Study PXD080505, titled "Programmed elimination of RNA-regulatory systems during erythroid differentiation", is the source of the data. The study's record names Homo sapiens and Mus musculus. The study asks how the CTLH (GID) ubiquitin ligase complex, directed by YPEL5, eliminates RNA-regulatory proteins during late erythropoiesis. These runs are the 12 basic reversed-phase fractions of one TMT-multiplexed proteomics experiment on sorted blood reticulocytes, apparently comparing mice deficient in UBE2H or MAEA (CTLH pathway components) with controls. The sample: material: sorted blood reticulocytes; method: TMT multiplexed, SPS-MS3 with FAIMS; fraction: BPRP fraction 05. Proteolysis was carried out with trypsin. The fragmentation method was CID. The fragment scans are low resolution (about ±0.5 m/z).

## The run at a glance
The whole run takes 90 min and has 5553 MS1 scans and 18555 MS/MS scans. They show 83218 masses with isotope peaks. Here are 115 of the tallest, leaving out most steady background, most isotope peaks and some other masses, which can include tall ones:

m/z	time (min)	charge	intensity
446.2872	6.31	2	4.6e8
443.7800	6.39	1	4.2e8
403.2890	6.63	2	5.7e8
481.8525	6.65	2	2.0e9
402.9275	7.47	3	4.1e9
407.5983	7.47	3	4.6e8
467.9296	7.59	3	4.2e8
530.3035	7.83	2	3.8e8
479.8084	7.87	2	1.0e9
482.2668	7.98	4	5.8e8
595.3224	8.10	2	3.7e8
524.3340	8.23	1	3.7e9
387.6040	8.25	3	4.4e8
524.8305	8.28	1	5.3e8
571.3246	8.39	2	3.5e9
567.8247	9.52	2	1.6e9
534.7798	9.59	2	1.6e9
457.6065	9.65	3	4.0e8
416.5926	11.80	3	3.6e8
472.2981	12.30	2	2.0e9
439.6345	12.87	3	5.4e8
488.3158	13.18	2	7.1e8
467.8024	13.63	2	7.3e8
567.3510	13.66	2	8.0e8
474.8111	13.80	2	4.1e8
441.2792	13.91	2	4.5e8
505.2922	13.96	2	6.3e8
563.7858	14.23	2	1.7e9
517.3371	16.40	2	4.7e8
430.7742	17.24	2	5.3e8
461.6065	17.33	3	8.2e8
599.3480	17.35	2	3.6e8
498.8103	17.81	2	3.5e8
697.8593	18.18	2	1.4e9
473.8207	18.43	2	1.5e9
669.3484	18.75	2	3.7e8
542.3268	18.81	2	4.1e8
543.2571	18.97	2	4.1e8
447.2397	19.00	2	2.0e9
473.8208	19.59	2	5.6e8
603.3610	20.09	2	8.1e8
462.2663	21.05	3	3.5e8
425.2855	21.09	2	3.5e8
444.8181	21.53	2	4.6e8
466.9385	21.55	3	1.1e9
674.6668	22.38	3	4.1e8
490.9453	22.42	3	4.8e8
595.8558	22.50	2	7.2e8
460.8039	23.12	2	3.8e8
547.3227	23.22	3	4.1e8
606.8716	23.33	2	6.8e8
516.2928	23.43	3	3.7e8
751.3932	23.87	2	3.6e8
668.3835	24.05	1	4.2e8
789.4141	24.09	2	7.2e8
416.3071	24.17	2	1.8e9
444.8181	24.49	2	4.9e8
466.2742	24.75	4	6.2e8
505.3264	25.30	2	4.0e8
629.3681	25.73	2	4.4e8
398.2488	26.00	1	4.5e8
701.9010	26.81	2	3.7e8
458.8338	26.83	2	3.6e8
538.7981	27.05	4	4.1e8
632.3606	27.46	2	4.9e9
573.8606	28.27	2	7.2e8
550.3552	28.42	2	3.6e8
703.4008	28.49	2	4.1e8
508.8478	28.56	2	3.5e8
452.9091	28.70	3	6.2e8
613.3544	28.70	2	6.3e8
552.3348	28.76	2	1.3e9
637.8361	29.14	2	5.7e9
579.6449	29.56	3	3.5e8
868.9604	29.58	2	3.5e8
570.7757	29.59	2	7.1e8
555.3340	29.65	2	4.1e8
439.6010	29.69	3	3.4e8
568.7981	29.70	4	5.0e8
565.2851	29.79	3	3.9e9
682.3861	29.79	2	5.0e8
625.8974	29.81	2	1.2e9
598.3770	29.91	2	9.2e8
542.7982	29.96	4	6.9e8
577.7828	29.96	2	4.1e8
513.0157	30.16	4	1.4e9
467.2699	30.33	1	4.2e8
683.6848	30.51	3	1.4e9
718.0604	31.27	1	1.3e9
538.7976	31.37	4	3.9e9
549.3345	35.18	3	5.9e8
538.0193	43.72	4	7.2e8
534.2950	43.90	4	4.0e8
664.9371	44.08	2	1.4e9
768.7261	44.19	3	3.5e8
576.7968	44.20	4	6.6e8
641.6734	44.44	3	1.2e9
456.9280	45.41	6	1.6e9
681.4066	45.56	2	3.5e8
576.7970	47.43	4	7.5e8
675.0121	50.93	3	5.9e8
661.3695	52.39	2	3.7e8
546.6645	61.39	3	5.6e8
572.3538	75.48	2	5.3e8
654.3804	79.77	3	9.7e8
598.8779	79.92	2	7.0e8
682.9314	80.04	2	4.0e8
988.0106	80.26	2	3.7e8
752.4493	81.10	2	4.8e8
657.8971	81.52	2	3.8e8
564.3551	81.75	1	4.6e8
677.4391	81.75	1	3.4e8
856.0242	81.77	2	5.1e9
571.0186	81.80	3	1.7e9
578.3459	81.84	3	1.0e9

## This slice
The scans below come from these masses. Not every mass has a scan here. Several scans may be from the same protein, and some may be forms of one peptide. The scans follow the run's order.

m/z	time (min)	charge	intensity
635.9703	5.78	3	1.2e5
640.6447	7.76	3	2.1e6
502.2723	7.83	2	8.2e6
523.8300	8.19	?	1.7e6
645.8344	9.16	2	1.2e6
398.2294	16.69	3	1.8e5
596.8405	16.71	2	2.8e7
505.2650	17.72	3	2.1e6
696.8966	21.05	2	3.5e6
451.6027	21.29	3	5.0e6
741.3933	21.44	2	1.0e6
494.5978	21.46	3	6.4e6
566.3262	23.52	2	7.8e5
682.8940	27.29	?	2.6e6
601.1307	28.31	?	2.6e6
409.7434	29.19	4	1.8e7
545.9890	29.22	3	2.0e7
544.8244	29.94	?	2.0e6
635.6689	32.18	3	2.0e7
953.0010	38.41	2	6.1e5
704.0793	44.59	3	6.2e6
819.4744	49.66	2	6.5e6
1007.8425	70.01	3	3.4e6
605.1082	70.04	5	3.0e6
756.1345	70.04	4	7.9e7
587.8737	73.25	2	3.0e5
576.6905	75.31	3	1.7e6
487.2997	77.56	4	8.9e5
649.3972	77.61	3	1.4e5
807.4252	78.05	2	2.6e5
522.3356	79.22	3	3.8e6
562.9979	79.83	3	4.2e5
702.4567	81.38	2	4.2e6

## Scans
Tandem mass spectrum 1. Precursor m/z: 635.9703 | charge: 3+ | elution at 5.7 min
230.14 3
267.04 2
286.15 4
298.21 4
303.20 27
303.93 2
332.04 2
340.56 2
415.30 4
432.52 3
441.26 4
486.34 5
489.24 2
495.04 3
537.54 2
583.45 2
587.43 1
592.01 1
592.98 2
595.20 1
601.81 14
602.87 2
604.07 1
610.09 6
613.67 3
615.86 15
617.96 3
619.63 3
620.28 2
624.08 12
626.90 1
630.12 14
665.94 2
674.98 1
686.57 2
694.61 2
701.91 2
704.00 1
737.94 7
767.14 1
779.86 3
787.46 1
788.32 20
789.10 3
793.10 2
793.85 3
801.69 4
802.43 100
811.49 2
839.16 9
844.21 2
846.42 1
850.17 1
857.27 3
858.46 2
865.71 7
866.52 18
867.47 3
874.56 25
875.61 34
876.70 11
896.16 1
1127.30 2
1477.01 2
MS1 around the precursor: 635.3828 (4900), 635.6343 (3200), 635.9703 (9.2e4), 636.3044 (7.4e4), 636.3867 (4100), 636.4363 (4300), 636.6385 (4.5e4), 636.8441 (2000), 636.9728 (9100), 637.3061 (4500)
Ranked matches:
1) (tmt)-GQAHGSGGLGEQSGEQR with a sodium ion in place of a proton (+21.982 Da); the site is not settled (highly likely, 90%)
Source protein: N-terminal amino-acid N(alpha)-acetyltransferase NatA (Naa10, Q8R2U5)
Peaks accounted for: {"286.15": "y2-17", "303.20": "y2", "415.30": "b2", "441.26": "b8^2+", "486.34": "b3", "489.24": "y4", "601.81": "b11^2+", "613.67": "y12^2+", "630.12": "parent-18^3+", "701.91": "y14-18^2+", "802.43": "b15^2+", "866.52": "b16^2+"}

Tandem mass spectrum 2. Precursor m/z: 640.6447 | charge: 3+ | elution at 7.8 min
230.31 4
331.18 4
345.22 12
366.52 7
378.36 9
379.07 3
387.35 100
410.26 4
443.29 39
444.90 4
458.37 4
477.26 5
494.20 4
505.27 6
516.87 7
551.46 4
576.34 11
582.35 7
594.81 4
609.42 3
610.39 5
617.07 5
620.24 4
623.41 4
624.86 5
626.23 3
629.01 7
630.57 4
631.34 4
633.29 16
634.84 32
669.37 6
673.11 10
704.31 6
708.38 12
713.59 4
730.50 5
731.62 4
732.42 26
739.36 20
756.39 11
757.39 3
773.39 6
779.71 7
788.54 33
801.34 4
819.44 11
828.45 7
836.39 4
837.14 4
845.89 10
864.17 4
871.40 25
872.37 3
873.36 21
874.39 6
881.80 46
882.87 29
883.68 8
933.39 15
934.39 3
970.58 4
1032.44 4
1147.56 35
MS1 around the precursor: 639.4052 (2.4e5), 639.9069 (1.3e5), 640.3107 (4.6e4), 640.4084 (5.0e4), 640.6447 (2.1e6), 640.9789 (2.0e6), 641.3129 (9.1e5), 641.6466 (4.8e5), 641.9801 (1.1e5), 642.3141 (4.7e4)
Ranked matches:
1) (tmt)-DC(cam)AGVSNVDSSRPNGR (almost certain, 99%)
Source protein: Type II inositol 1,4,5-trisphosphate 5-phosphatase (Inpp5b, Q8K337)
Peaks accounted for: {"345.22": "b1", "387.35": "y7^2+", "443.29": "y4", "444.90": "y8^2+", "477.26": "a2", "494.20": "y9^2+", "505.27": "b2", "516.87": "b8^2+", "551.46": "y10^2+", "576.34": "b3", "582.35": "y5-17", "594.81": "y11^2+", "633.29": "b4", "634.84": "parent-18^3+", "669.37": "y6-17", "673.11": "y13^2+", "708.38": "y14^2+", "732.42": "b5", "739.36": "b12^2+", "756.39": "y7-17", "757.39": "y7-17 iso1", "773.39": "y7", "788.54": "y15^2+", "819.44": "b6", "871.40": "y8-17", "872.37": "y8-17 iso1", "873.36": "b15^2+", "933.39": "b7", "934.39": "b7 iso1", "1032.44": "b8", "1147.56": "b9"}

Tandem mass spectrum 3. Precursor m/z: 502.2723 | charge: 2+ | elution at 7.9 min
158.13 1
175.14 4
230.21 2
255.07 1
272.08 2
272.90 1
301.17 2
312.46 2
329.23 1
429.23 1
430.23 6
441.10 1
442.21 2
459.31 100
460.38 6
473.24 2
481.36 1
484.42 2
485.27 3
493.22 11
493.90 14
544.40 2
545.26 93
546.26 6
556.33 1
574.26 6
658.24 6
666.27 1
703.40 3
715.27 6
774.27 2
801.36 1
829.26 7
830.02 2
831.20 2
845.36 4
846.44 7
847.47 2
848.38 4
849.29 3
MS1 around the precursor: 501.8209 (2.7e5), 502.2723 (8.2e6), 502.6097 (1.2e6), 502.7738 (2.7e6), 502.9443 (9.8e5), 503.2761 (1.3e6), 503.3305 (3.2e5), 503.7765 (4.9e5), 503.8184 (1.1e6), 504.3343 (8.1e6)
Ranked matches:
1) (tmt)-AEDLGNR (almost certain, 99%)
Source protein: Focadhesin (Focad, A2AKG8)
Peaks accounted for: {"175.14": "y1", "301.17": "b1", "430.23": "b2", "459.31": "y4", "460.38": "y4 iso1", "493.22": "parent-18^2+", "545.26": "b3", "546.26": "b3 iso1", "574.26": "y5", "658.24": "b4", "703.40": "y6", "715.27": "b5", "829.26": "b6"}

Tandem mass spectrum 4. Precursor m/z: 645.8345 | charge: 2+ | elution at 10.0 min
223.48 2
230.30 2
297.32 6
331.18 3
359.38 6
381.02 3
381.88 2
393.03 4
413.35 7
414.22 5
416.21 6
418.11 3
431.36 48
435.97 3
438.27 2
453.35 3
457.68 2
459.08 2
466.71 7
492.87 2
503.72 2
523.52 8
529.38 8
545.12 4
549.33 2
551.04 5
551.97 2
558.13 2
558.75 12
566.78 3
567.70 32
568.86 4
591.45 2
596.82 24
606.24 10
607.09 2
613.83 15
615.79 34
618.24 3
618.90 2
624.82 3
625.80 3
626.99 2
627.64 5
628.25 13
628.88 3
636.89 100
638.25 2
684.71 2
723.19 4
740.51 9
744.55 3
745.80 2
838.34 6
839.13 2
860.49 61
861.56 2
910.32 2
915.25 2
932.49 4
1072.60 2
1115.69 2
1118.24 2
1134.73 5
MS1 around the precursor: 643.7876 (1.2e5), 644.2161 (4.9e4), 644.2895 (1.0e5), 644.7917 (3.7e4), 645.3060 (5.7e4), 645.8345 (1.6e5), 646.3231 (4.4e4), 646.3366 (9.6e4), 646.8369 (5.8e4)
Ranked matches: no reliable match

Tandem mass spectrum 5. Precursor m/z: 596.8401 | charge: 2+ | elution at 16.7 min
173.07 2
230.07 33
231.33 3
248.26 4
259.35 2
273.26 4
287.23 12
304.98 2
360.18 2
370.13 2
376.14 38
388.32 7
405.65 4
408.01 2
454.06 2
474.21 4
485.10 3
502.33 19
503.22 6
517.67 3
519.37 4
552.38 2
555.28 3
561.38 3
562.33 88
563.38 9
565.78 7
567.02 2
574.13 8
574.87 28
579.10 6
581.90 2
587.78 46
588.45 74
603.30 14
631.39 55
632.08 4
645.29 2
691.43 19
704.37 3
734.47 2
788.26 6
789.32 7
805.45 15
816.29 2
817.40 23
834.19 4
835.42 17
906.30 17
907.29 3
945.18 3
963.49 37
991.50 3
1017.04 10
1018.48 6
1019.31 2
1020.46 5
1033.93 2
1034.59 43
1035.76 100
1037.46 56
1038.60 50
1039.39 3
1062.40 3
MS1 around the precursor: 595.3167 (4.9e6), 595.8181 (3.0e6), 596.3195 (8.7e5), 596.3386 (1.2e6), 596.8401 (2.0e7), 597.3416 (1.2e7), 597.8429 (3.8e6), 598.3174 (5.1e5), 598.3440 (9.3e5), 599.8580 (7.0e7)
Ranked matches:
1) (tmt)-GTAGDWK(tmt) (highly likely, 85%)
Source protein: Sulfotransferase 1B1 (SULT1B1, O43704, Homo sapiens)
Peaks accounted for: {"287.23": "b1", "360.18": "a2", "376.14": "y1", "388.32": "b2", "562.33": "y2", "563.38": "y2 iso1", "587.78": "parent-18^2+", "603.30": "a5", "631.39": "b5", "805.45": "y5", "817.40": "b6", "906.30": "y6", "907.29": "y6 iso1"}

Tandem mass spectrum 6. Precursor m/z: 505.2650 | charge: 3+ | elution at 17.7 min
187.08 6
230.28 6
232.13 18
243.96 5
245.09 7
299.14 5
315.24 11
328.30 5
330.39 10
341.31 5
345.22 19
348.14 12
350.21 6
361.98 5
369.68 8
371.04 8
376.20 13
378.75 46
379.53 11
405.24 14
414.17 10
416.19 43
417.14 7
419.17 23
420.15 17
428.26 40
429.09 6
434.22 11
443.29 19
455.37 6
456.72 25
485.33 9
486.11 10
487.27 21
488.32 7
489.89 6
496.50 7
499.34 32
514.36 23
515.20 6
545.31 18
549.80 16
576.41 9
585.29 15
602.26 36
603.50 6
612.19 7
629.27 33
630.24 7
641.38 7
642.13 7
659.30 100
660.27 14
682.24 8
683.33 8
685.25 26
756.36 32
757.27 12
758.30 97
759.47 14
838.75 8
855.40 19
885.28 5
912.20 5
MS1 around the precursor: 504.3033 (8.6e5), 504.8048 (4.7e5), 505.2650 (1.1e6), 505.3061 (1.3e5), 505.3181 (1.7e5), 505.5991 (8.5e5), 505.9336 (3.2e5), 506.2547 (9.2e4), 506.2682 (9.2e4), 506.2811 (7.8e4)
Ranked matches:
1) (tmt)-VNS(-h2o)DEVGGEALGR (less likely, 35%)
2) (tmt)-VNSD(-h2o)EVGGEALGR (less likely, 30%)
3) (tmt)-VNSDE(-h2o)VGGEALGR (less likely, 20%)
Source protein: Hemoglobin subunit beta-1 (Hbb-b1, P02088) (or a close relative)
Fragments explained for the first candidate: {"232.13": "y2", "330.39": "y7^2+", "345.22": "y3", "378.75": "b5^2+", "416.19": "y4", "417.14": "y4 iso1", "419.17": "b6-18^2+", "428.26": "b6^2+", "443.29": "b2", "456.72": "b7^2+", "485.33": "b8^2+", "499.34": "parent-18^3+", "545.31": "y5", "549.80": "b9^2+", "576.41": "b10-18^2+", "585.29": "b10^2+ or y6-17", "602.26": "y6", "659.30": "y7", "660.27": "y7 iso1", "756.36": "b5", "757.27": "b5 iso1", "758.30": "y8", "759.47": "y8 iso1", "855.40": "b6"}

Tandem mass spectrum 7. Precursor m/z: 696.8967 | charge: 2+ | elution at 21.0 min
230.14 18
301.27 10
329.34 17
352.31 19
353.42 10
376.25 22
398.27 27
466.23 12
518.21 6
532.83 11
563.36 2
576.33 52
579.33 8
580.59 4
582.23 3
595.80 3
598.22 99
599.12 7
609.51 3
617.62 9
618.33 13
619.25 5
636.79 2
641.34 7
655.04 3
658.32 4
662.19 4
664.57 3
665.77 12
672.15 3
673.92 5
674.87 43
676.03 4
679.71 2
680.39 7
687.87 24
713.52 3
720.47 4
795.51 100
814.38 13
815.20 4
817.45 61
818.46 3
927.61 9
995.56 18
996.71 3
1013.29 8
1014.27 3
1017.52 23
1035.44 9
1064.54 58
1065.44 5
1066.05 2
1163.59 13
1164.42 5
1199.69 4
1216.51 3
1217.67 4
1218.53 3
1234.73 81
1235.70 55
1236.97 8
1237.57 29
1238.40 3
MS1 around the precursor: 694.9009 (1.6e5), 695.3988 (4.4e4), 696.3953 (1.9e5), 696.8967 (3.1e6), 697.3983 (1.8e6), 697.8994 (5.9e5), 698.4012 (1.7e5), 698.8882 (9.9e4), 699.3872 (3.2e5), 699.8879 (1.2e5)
Ranked matches:
1) (tmt)-VHLTDAEK(tmt), carrying a sodium ion in place of a proton (+21.982 Da) at an undetermined site (highly likely, 90%)
Source protein: Hemoglobin subunit beta-1 (Hbb-b1, P02088) (or a close relative)
Peaks accounted for: {"301.27": "a1", "329.34": "b1", "376.25": "y1", "398.27": "b5^2+", "466.23": "b2", "532.83": "y7^2+", "579.33": "b3", "598.22": "y3", "599.12": "y3 iso1", "680.39": "b4", "687.87": "parent-18^2+", "795.51": "b5", "814.38": "y5", "815.20": "y5 iso1", "927.61": "y6", "1017.52": "b7", "1064.54": "y7", "1065.44": "y7 iso1"}

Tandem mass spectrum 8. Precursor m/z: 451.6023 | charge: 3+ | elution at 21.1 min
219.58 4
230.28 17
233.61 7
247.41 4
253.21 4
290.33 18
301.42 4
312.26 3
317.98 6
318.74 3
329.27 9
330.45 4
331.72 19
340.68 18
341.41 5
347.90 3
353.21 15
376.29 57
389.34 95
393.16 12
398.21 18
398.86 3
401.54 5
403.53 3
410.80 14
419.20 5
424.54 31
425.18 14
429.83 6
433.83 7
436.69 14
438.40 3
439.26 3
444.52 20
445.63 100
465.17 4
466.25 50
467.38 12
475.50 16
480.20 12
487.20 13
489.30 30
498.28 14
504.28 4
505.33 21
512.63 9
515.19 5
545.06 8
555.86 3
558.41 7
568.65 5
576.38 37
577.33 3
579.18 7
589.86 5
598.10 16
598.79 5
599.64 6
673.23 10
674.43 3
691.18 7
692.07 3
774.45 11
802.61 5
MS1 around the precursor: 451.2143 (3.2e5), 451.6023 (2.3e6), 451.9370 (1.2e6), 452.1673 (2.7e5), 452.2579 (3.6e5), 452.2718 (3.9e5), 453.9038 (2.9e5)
Relative to scan 7, the neutral mass is about 39.99 Da lighter. Recurring here: scan 7's b1, b2 and y1. Shifted by that mass, divided by the ion's charge: scan 7's y5 to 774.45, y7^2+ to 512.63.
Ranked matches:
1) (tmt)-VHLT(-h2o)DAEK(tmt) (more likely than not, 70%)
2) (tmt)-VHLTD(-h2o)AEK(tmt) (less likely, 20%)
Source protein: Hemoglobin subunit beta-1 (Hbb-b1, P02088) (or a close relative)
Fragments explained for the first candidate: {"290.33": "b3^2+", "329.27": "b1", "331.72": "b4^2+", "376.29": "y1", "389.34": "b5^2+", "424.54": "b6^2+", "438.40": "a2", "444.52": "y6^2+", "445.63": "parent-18^3+", "466.25": "b2", "467.38": "b2 iso1", "489.30": "b7^2+", "505.33": "y2", "512.63": "y7^2+", "576.38": "y3", "577.33": "y3 iso1", "774.45": "y5"}

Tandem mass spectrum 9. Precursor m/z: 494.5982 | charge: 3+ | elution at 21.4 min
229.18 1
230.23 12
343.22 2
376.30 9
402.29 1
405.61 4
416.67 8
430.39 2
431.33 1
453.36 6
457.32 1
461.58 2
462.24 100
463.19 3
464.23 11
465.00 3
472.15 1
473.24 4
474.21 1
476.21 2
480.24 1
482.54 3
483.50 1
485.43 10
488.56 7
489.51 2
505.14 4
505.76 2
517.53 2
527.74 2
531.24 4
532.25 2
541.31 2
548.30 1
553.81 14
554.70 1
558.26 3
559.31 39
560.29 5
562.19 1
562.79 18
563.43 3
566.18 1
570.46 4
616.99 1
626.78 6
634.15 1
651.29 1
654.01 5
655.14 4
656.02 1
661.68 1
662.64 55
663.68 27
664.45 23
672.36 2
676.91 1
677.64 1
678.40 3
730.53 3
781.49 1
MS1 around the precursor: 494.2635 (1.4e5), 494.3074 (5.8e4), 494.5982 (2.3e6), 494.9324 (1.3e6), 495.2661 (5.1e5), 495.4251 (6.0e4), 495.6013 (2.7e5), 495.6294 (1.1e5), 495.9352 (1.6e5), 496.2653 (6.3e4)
Ranked matches:
1) (tmt)-LSELHC(cam)DK(tmt) with a sodium ion in place of a proton (+21.982 Da); the site is not settled (highly likely, 90%)
Source protein: Hemoglobin subunit beta-1 (Hbb-b1, P02088) (or a close relative)
Peaks accounted for: {"343.22": "b1", "376.30": "y1", "430.39": "b2", "462.24": "y5^2+", "485.43": "b6^2+", "531.24": "a3", "541.31": "b3-18", "553.81": "b7^2+", "559.31": "b3", "560.29": "b3 iso1", "570.46": "y7^2+"}

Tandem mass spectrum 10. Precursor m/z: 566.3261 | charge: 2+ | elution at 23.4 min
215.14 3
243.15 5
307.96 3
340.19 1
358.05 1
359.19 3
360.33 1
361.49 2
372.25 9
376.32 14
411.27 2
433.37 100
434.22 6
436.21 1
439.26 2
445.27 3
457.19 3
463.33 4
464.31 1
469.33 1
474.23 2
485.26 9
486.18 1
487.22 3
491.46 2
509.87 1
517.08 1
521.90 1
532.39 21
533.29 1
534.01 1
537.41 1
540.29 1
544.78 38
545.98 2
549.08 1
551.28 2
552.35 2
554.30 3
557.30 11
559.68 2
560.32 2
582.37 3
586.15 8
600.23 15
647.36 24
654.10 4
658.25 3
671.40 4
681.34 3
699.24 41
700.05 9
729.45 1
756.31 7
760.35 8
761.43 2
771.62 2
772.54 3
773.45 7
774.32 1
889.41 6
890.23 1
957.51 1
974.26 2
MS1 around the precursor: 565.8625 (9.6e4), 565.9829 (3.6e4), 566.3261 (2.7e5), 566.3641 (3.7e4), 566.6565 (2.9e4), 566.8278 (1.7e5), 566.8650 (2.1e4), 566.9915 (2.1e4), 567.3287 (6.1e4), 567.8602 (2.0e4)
Ranked matches:
1) IEELDVGK(tmt) (almost certain, 99%)
Source protein: Type II inositol 1,4,5-trisphosphate 5-phosphatase (Inpp5b, Q8K337)
Peaks accounted for: {"215.14": "a2", "243.15": "b2", "359.19": "y1-17", "372.25": "b3", "376.32": "y1", "433.37": "y2", "434.22": "y2 iso1", "445.27": "y6^2+", "485.26": "b4", "486.18": "b4 iso1", "532.39": "y3", "533.29": "y3 iso1", "557.30": "parent-18^2+", "582.37": "b5-18", "600.23": "b5", "647.36": "y4", "671.40": "a6", "681.34": "b6-18", "699.24": "b6", "700.05": "b6 iso1", "756.31": "b7", "760.35": "y5", "761.43": "y5 iso1", "889.41": "y6", "890.23": "y6 iso1"}

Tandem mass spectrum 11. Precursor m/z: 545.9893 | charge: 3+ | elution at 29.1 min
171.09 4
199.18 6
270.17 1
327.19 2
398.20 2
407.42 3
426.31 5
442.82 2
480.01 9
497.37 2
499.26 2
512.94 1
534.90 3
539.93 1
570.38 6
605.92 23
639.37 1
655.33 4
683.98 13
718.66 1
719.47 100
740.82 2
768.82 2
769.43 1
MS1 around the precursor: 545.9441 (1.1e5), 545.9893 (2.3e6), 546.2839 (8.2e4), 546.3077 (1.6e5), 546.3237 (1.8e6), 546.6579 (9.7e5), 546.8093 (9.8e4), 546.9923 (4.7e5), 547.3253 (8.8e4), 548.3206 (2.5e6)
Ranked matches:
1) VVAGVAAALAHK(tmt)YH (almost certain, 99%)
Source protein: a variant or close relative of Hemoglobin subunit beta-1 (Hbb-b1, P02088)
Peaks accounted for: {"171.09": "a2", "199.18": "b2", "270.17": "b3", "327.19": "b4", "407.42": "y4^2+", "426.31": "b5", "480.01": "y12^3+", "534.90": "y7^2+", "570.38": "y8^2+", "605.92": "y9^2+", "639.37": "b8", "655.33": "y10^2+", "683.98": "y11^2+", "719.47": "y12^2+"}

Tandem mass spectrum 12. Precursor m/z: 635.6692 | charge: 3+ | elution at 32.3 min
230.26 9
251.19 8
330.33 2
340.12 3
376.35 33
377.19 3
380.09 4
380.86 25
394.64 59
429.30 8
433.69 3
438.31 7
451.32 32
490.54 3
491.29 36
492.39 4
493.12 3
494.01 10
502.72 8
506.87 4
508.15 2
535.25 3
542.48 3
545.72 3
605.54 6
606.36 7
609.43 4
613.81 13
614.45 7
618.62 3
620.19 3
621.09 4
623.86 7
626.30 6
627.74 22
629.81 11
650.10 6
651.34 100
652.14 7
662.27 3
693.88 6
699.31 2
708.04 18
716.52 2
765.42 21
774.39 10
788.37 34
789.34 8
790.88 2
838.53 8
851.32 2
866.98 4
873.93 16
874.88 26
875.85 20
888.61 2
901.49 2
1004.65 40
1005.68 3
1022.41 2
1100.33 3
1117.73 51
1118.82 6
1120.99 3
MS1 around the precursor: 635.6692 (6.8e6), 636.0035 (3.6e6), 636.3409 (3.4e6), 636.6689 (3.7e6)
Ranked matches:
1) (tmt)-GTFASLS(-h2o)ELHC(cam)DK(tmt) (about even, 55%)
2) (tmt)-GTFASLSE(-h2o)LHC(cam)DK(tmt) (less likely, 30%)
Source protein: Hemoglobin subunit beta-1 (Hbb-b1, P02088) (or a close relative)
Fragments explained for the first candidate: {"376.35": "y1", "377.19": "y1 iso1", "394.64": "y4^2+ or b6-18^2+", "438.31": "b7^2+", "451.32": "y5^2+", "491.29": "y2", "492.39": "y2 iso1", "494.01": "b8-18^2+", "535.25": "b3", "606.36": "b4", "627.74": "b10^2+", "629.81": "parent-18^3+", "651.34": "y3", "652.14": "y3 iso1", "708.04": "b11^2+", "765.42": "b12^2+", "788.37": "y4", "789.34": "y4 iso1", "901.49": "y5", "1004.65": "b8", "1005.68": "b8 iso1", "1117.73": "b9", "1118.82": "b9 iso1"}

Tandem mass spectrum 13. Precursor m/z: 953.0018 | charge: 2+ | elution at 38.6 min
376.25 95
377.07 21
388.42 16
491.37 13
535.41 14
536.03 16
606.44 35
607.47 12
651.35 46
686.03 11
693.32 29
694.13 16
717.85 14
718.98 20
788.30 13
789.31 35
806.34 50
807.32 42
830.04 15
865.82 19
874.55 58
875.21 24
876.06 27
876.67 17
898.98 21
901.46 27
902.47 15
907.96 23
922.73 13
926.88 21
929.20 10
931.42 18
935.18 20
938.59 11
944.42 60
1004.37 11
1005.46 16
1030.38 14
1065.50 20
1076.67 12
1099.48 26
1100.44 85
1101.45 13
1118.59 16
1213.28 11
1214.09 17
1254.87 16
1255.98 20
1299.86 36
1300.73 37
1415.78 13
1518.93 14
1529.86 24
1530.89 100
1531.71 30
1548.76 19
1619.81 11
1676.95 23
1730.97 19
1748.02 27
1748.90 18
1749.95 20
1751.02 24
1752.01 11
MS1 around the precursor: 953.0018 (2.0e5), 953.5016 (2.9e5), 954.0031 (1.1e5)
Ranked matches:
1) (tmt)-GTFASLS(-h2o)ELHC(cam)DK(tmt) (highly likely, 85%)
2) (tmt)-GTFASLSE(-h2o)LHC(cam)DK(tmt) (less likely, 5%)
Source protein: Hemoglobin subunit beta-1 (Hbb-b1, P02088) (or a close relative)
Fragments explained for the first candidate: {"376.25": "y1", "377.07": "y1 iso1", "388.42": "b2", "491.37": "y2", "535.41": "b3", "606.44": "b4", "607.47": "b4 iso1", "651.35": "y3", "686.03": "y10^2+", "693.32": "b5", "694.13": "b5 iso1", "788.30": "y4", "806.34": "b6", "901.46": "y5", "902.47": "y5 iso1", "1004.37": "b8", "1030.38": "y6", "1099.48": "y7", "1299.86": "y9", "1300.73": "y9 iso1", "1529.86": "b12"}

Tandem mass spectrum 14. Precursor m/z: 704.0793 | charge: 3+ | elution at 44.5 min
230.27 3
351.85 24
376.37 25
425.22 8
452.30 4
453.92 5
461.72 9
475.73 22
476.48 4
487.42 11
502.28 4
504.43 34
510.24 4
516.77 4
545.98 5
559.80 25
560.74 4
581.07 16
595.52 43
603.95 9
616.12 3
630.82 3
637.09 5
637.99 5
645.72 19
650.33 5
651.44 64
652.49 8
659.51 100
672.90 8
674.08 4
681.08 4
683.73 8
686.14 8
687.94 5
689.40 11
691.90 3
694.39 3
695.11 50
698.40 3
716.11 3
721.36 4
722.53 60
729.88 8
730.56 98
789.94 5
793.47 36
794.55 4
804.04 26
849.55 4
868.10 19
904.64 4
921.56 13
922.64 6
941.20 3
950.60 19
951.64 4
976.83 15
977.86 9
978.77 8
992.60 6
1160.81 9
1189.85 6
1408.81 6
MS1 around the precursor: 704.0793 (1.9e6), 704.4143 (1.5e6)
Ranked matches:
1) (tmt)-K(tmt)DFTPAAQAAFQK(tmt) (almost certain, 99%)
Source protein: Hemoglobin subunit beta-1 (Hbb-b1, P02088) (or a close relative)
Peaks accounted for: {"351.85": "b2^2+", "376.37": "y1", "425.22": "b3^2+", "461.72": "y6^2+", "475.73": "b4^2+", "487.42": "y2-17", "504.43": "y2", "559.80": "b6^2+", "581.07": "y9^2+", "595.52": "b7^2+", "651.44": "y3", "652.49": "y3 iso1", "659.51": "b8^2+", "686.14": "b9-18^2+", "695.11": "b9^2+", "722.53": "y4", "730.56": "b10^2+", "793.47": "y5", "794.55": "y5 iso1", "804.04": "b11^2+", "849.55": "b3", "868.10": "b12^2+", "904.64": "y6-17", "921.56": "y6", "950.60": "b4", "951.64": "b4 iso1", "992.60": "y7", "1160.81": "y9", "1189.85": "b7", "1408.81": "y11"}

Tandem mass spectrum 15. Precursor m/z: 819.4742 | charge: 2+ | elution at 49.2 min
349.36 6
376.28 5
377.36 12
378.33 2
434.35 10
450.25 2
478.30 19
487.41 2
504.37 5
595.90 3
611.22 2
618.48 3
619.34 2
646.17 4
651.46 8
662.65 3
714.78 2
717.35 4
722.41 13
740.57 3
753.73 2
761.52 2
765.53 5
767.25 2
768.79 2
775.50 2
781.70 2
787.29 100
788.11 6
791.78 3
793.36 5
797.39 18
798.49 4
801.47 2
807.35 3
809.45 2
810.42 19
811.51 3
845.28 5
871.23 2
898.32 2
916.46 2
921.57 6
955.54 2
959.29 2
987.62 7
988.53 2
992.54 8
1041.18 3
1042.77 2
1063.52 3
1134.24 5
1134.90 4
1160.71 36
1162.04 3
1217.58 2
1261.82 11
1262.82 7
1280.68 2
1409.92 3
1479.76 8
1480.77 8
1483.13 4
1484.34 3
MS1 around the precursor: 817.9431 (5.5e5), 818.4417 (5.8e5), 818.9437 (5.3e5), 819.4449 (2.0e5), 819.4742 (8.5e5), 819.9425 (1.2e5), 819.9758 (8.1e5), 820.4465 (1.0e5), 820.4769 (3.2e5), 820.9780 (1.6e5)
Compared with scan 14, this peptide measures about 472.28 Da lighter. Recurring here: scan 14's y1, y2, y3, y4, y5, y6, y7 and y9. Shifted by that mass: scan 14's b3 to 377.36 (b1 here), b4 to 478.30 (b2 here), b7 to 717.35 (b5 here).
Ranked matches:
1) (tmt)-FTPAAQAAFQK(tmt) (almost certain, 99%)
Source protein: Hemoglobin subunit beta-1 (Hbb-b1, P02088) (or a close relative)
Peaks accounted for: {"349.36": "a1", "376.28": "y1", "377.36": "b1", "378.33": "b1 iso1", "478.30": "b2", "487.41": "y2-17", "504.37": "y2", "618.48": "a4", "651.46": "y3", "717.35": "b5", "722.41": "y4", "775.50": "y5-18", "793.36": "y5", "810.42": "parent-18^2+", "916.46": "b7", "921.57": "y6", "987.62": "b8", "988.53": "b8 iso1", "992.54": "y7", "1063.52": "y8", "1160.71": "y9", "1261.82": "y10"}

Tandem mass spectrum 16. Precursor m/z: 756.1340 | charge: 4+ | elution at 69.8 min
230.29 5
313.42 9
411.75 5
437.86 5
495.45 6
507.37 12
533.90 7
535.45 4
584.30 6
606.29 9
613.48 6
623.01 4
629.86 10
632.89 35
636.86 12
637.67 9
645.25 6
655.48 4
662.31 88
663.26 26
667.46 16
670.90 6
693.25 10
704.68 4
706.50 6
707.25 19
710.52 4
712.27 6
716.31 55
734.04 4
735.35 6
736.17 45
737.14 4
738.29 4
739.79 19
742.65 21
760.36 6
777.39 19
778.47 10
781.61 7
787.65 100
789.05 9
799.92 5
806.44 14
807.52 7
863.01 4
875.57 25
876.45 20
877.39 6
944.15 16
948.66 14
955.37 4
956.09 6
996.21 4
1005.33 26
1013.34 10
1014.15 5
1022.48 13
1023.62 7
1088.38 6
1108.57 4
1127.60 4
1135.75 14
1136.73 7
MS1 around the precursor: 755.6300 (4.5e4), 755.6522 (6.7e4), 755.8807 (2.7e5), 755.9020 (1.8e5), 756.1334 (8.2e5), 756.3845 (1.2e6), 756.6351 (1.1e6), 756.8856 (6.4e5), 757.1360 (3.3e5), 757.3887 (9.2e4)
Against scan 13, this peptide measures about 1116.52 Da heavier. Shared peaks include scan 13's b4, b5 and b6.
Ranked matches:
1) (tmt)-GTFASLSELHC(triox)DK(tmt)LHVDPENFR (highly likely, 90%)
Source protein: Hemoglobin subunit beta-1 (Hbb-b1, P02088) (or a close relative)
Peaks accounted for: {"507.37": "y8^2+ or a3", "606.29": "b4", "629.86": "y13^3+", "632.89": "b13^3+", "636.86": "b10^2+", "645.25": "y5-17", "662.31": "y5", "663.26": "y5 iso1", "667.46": "y14^3+", "693.25": "b5", "712.27": "b11^2+", "716.31": "b15^3+", "742.65": "y10^2+", "777.39": "y6", "787.65": "b17^3+", "799.92": "y11^2+", "806.44": "b6", "807.52": "b6 iso1", "875.57": "y12^2+", "876.45": "y7", "877.39": "y7 iso1", "944.15": "y13^2+", "948.66": "b13^2+", "1005.33": "b14^2+", "1013.34": "y8", "1014.15": "y8 iso1", "1022.48": "b8", "1023.62": "b8 iso1", "1135.75": "b9", "1136.73": "b9 iso1"}

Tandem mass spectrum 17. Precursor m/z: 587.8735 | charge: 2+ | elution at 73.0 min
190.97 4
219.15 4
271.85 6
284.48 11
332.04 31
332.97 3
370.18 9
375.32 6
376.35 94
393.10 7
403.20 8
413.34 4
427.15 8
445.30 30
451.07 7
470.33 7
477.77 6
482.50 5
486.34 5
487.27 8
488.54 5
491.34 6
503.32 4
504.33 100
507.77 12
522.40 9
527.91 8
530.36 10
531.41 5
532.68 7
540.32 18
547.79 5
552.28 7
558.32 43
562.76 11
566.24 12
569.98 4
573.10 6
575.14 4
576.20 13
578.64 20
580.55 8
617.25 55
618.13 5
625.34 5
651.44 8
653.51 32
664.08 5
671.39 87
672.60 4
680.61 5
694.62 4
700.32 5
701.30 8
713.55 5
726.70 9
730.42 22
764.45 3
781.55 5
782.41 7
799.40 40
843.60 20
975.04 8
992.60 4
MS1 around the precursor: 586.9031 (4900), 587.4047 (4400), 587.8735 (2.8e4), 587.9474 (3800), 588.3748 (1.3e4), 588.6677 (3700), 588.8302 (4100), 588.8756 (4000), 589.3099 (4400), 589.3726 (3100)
Ranked matches:
1) SMLLLLQK(tmt) (almost certain, 99%)
Source protein: Focadhesin (Focad, A2AKG8)
Peaks accounted for: {"190.97": "a2", "219.15": "b2", "332.04": "b3", "376.35": "y1", "427.15": "b4-18", "445.30": "b4", "486.34": "y2-18", "487.27": "y2-17", "504.33": "y2", "530.36": "a5", "540.32": "b5-18", "558.32": "b5", "578.64": "parent-18^2+", "617.25": "y3", "618.13": "y3 iso1", "653.51": "b6-18", "671.39": "b6", "713.55": "y4-17", "730.42": "y4", "781.55": "b7-18", "782.41": "b7-17", "799.40": "b7", "843.60": "y5"}

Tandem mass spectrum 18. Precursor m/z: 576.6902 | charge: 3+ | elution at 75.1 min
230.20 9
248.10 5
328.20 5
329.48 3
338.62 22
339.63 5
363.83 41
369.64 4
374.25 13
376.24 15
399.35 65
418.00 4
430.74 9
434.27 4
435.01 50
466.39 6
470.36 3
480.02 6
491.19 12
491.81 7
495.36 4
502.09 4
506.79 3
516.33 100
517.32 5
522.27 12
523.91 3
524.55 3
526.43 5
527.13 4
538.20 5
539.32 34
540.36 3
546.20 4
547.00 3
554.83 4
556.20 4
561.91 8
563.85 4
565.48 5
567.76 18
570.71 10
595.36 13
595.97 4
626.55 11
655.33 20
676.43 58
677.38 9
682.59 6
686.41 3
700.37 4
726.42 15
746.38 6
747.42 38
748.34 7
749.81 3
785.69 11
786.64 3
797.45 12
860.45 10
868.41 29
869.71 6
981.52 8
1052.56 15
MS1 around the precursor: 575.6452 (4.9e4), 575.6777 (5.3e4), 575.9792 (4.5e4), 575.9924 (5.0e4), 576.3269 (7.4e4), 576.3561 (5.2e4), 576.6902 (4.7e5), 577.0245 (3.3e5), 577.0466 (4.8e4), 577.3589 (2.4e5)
Ranked matches:
1) (tmt)-VVAGVAAALAHK(tmt)Y (almost certain, 99%)
Source protein: a variant or close relative of Hemoglobin subunit beta-1 (Hbb-b1, P02088)
Peaks accounted for: {"338.62": "y3^2+", "363.83": "b6^2+", "374.25": "y4^2+", "399.35": "b7^2+", "430.74": "y5^2+", "435.01": "b8^2+", "466.39": "y6^2+", "491.19": "b9^2+", "516.33": "b12^3+", "522.27": "y2-17", "539.32": "y2", "540.36": "y2 iso1", "570.71": "parent-18^3+", "595.36": "b11^2+", "655.33": "b5", "676.43": "y3", "677.38": "y3 iso1", "700.37": "y12^2+", "726.42": "b6", "747.42": "y4", "748.34": "y4 iso1", "797.45": "b7", "860.45": "y5", "868.41": "b8", "981.52": "b9", "1052.56": "b10"}

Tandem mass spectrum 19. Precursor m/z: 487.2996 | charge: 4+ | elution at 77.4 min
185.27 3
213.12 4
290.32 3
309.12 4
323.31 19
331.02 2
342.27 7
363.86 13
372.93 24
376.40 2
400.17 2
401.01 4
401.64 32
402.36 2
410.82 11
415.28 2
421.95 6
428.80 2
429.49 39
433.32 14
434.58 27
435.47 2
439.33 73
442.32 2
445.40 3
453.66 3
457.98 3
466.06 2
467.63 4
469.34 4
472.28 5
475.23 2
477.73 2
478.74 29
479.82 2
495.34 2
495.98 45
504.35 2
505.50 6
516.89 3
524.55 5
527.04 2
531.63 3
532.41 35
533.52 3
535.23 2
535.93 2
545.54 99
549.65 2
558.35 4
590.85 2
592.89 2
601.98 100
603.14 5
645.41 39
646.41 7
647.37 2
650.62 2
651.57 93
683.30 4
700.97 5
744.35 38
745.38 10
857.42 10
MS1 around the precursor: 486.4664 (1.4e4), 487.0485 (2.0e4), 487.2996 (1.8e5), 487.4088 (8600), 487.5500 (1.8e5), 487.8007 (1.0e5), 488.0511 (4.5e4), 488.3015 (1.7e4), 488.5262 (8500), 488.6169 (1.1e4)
Ranked matches:
1) (tmt)-GNMIVIVLGHHLGK(tmt) (almost certain, 99%)
Source protein: Hemoglobin subunit beta-1 (Hbb-b1, P02088) (or a close relative)
Peaks accounted for: {"323.31": "b4^2+", "372.93": "b5^2+", "376.40": "y1", "401.64": "y9^3+", "410.82": "y5^2+", "429.49": "b6^2+", "433.32": "y2", "439.33": "y6^2+", "478.74": "b7^2+", "495.98": "y7^2+", "504.35": "a3", "532.41": "b3", "533.52": "b3 iso1", "545.54": "y8^2+", "601.98": "y9^2+", "645.41": "b4", "646.41": "b4 iso1", "651.57": "y10^2+", "700.97": "b11^2+", "744.35": "b5", "745.38": "b5 iso1", "857.42": "b6"}

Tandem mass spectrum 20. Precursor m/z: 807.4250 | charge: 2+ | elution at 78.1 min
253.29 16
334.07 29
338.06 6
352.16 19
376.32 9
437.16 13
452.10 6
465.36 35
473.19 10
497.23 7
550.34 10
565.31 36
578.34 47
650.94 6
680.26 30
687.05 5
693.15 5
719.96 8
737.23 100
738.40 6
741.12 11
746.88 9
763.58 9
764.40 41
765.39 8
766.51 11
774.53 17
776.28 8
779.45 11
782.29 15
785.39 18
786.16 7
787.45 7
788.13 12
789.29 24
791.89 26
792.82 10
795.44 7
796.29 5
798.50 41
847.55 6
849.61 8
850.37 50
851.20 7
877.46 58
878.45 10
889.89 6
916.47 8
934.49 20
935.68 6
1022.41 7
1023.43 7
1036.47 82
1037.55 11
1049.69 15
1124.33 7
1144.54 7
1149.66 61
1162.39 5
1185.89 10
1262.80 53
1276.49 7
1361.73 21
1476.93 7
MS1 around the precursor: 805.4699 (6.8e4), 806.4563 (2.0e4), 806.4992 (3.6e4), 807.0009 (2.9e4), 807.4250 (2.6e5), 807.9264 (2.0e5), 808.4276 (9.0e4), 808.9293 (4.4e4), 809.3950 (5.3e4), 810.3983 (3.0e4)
Ranked matches:
1) HDVILWLGDLNYR (almost certain, 99%)
Source protein: Type II inositol 1,4,5-trisphosphate 5-phosphatase (Inpp5b, Q8K337)
Peaks accounted for: {"253.29": "b2", "334.07": "b3-18", "338.06": "y2", "352.16": "b3", "437.16": "a4", "452.10": "y3", "465.36": "b4", "550.34": "a5", "565.31": "y4", "578.34": "b5", "680.26": "y5", "737.23": "y6", "738.40": "y6 iso1", "764.40": "b6", "765.39": "b6 iso1", "798.50": "parent-18^2+", "849.61": "a7", "850.37": "y7", "851.20": "y7 iso1", "877.46": "b7", "878.45": "b7 iso1", "916.47": "b8-18", "934.49": "b8", "935.68": "b8 iso1", "1036.47": "y8", "1037.55": "y8 iso1", "1049.69": "b9", "1144.54": "b10-18", "1149.66": "y9", "1162.39": "b10", "1262.80": "y10", "1276.49": "b11", "1361.73": "y11", "1476.93": "y12"}

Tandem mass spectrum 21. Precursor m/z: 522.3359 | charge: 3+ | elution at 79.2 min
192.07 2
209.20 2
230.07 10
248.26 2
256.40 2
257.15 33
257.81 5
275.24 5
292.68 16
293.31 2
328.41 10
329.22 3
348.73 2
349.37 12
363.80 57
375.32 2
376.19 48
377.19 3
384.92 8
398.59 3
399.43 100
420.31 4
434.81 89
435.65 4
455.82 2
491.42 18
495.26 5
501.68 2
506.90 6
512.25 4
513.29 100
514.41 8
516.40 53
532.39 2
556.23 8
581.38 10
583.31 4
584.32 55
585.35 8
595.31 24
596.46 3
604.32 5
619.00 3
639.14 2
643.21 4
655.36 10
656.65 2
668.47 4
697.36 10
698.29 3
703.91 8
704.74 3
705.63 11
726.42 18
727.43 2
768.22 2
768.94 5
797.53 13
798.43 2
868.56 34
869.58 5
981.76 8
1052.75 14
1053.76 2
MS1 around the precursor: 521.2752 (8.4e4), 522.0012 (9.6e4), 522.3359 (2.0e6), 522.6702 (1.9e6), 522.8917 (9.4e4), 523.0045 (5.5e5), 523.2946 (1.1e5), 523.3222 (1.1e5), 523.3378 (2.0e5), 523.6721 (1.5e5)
Against scan 18, the neutral mass is about 163.06 Da lighter. The peaks in common include that scan's b6^2+, b7, b7^2+, b8, b8^2+, b9^2+, b10 and b11^2+. Moved by the same mass, divided by the ion's charge: that scan's y2 to 376.19 (y1 here), y3 to 513.29 (y2 here), y3^2+ to 257.15 (y2^2+ here), y4 to 584.32 (y3 here), y4^2+ to 292.68 (y3^2+ here).
Ranked matches:
1) (tmt)-VVAGVAAALAHK(tmt) (almost certain, 99%)
Source protein: a variant or close relative of Hemoglobin subunit beta-1 (Hbb-b1, P02088)
Peaks accounted for: {"257.15": "y2^2+", "292.68": "y3^2+", "328.41": "b5^2+", "349.37": "y4^2+", "363.80": "b6^2+", "376.19": "y1", "377.19": "y1 iso1", "384.92": "y5^2+", "399.43": "b7^2+", "420.31": "y6^2+", "434.81": "b8^2+", "455.82": "y7^2+", "491.42": "b9^2+", "495.26": "y2-18", "513.29": "y2", "514.41": "y2 iso1", "516.40": "parent-18^3+", "556.23": "b4", "584.32": "y3", "585.35": "y3 iso1", "595.31": "b11^2+", "619.00": "y11^2+", "655.36": "b5", "697.36": "y4", "698.29": "y4 iso1", "726.42": "b6", "727.43": "b6 iso1", "797.53": "b7", "798.43": "b7 iso1", "868.56": "b8", "869.58": "b8 iso1", "1052.75": "b10", "1053.76": "b10 iso1"}

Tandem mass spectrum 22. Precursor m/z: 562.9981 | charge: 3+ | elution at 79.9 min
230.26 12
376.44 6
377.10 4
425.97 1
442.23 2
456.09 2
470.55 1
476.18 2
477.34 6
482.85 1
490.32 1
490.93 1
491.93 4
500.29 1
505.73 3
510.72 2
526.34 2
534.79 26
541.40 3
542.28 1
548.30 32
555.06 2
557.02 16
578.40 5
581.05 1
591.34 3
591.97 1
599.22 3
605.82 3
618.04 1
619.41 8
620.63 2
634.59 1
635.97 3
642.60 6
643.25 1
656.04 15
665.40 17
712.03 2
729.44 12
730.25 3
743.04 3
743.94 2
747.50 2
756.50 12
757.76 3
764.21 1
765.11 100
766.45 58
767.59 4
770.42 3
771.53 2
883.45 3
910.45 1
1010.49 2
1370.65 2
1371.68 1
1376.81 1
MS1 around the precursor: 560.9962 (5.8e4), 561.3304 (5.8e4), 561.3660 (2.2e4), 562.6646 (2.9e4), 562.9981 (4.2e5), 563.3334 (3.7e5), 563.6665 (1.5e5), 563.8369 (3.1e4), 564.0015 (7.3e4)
Ranked matches: unknown

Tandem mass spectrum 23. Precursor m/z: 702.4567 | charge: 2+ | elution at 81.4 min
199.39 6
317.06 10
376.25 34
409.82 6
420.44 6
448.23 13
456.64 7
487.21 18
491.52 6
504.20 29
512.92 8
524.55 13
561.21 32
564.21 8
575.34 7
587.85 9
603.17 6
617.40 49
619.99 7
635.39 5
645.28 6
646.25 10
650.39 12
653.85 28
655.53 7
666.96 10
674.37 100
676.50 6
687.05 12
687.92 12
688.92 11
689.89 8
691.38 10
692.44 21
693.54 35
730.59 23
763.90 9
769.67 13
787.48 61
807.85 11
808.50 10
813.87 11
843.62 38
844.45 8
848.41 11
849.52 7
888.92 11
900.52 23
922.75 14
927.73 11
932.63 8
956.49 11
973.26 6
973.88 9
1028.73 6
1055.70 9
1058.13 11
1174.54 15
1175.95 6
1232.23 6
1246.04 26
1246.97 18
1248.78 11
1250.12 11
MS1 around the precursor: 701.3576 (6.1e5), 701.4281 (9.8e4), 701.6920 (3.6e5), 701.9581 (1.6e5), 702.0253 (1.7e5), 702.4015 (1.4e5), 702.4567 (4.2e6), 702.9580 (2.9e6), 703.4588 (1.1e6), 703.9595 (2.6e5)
Against scan 17, the neutral mass is about 229.17 Da heavier. Shared peaks include scan 17's y1, y2, y3, y4 and y5. Shifted by that mass: that scan's b2 to 448.23, b3 to 561.21, b4 to 674.37, b5 to 787.48, b6 to 900.52.
Ranked matches:
1) (tmt)-SMLLLLQK(tmt) (almost certain, 99%)
Source protein: Focadhesin (Focad, A2AKG8)
Peaks accounted for: {"317.06": "b1", "376.25": "y1", "448.23": "b2", "487.21": "y2-17", "504.20": "y2", "561.21": "b3", "617.40": "y3", "674.37": "b4", "693.54": "parent-18^2+", "730.59": "y4", "787.48": "b5", "843.62": "y5", "844.45": "y5 iso1", "900.52": "b6", "1028.73": "b7"}

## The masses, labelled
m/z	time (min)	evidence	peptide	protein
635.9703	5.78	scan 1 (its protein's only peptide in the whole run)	(tmt)-GQAHGSGGLGEQSGEQR, carrying a sodium ion in place of a proton (+21.982 Da) at an undetermined site	Naa10 (rests on one peptide)
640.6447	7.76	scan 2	(tmt)-DC(cam)AGVSNVDSSRPNGR	Inpp5b
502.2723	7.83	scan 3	(tmt)-AEDLGNR	Focad
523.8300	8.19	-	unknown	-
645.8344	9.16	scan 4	unknown	-
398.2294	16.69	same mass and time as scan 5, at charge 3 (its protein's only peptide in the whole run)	(tmt)-GTAGDWK(tmt)	SULT1B1 (rests on one peptide)
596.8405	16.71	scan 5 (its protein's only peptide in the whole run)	(tmt)-GTAGDWK(tmt)	SULT1B1 (rests on one peptide)
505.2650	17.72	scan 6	(tmt)-VNS(-h2o)DEVGGEALGR (site uncertain)	Hbb-b1 (or a close relative)
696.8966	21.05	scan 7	(tmt)-VHLTDAEK(tmt), carrying a sodium ion in place of a proton (+21.982 Da) at an undetermined site	Hbb-b1 (or a close relative)
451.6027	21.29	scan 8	(tmt)-VHLT(-h2o)DAEK(tmt) (site uncertain)	Hbb-b1 (or a close relative)
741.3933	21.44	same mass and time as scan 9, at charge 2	(tmt)-LSELHC(cam)DK(tmt) plus a sodium ion in place of a proton (+21.982 Da), site not determined	Hbb-b1 (or a close relative)
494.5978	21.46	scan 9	(tmt)-LSELHC(cam)DK(tmt) with a sodium ion in place of a proton (+21.982 Da) (unlocalised)	Hbb-b1 (or a close relative)
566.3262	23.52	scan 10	IEELDVGK(tmt)	Inpp5b
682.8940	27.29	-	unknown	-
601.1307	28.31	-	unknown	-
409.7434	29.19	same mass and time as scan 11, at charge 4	VVAGVAAALAHK(tmt)YH	a variant or close relative of Hbb-b1
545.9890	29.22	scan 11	VVAGVAAALAHK(tmt)YH	a variant or close relative of Hbb-b1
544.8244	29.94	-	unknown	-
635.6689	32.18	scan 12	(tmt)-GTFASLS(-h2o)ELHC(cam)DK(tmt) (site uncertain)	Hbb-b1 (or a close relative)
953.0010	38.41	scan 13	(tmt)-GTFASLS(-h2o)ELHC(cam)DK(tmt) (site uncertain)	Hbb-b1 (or a close relative)
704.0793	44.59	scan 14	(tmt)-K(tmt)DFTPAAQAAFQK(tmt)	Hbb-b1 (or a close relative)
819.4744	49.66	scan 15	(tmt)-FTPAAQAAFQK(tmt)	Hbb-b1 (or a close relative)
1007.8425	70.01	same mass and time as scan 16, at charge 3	(tmt)-GTFASLSELHC(triox)DK(tmt)LHVDPENFR	Hbb-b1 (or a close relative)
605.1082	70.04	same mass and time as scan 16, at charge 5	(tmt)-GTFASLSELHC(triox)DK(tmt)LHVDPENFR	Hbb-b1 (or a close relative)
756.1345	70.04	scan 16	(tmt)-GTFASLSELHC(triox)DK(tmt)LHVDPENFR	Hbb-b1 (or a close relative)
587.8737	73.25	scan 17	SMLLLLQK(tmt)	Focad
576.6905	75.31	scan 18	(tmt)-VVAGVAAALAHK(tmt)Y	a variant or close relative of Hbb-b1
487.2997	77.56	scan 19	(tmt)-GNMIVIVLGHHLGK(tmt)	Hbb-b1 (or a close relative)
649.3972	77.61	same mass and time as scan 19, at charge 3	(tmt)-GNMIVIVLGHHLGK(tmt)	Hbb-b1 (or a close relative)
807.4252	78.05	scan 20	HDVILWLGDLNYR	Inpp5b
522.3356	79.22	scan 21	(tmt)-VVAGVAAALAHK(tmt)	a variant or close relative of Hbb-b1
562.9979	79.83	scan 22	unknown	-
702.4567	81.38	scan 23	(tmt)-SMLLLLQK(tmt)	Focad

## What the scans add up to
- Scans 2, 10 and 20: 3 peptides of Type II inositol 1,4,5-trisphosphate 5-phosphatase (Inpp5b, Q8K337). These scans cover residues 255-270 and 519-539 of its 993 residues.
- Scans 3, 17 and 23: 2 peptides of Focadhesin (Focad, A2AKG8). These scans cover residues 1245-1251 and 1733-1740 of its 1798 residues.
- Scans 6, 7, 8, 9, 11, 12, 13, 14, 15, 16, 18, 19 and 21: 11 peptides of Hemoglobin subunit beta-1 (Hbb-b1, P02088) or of its close relatives.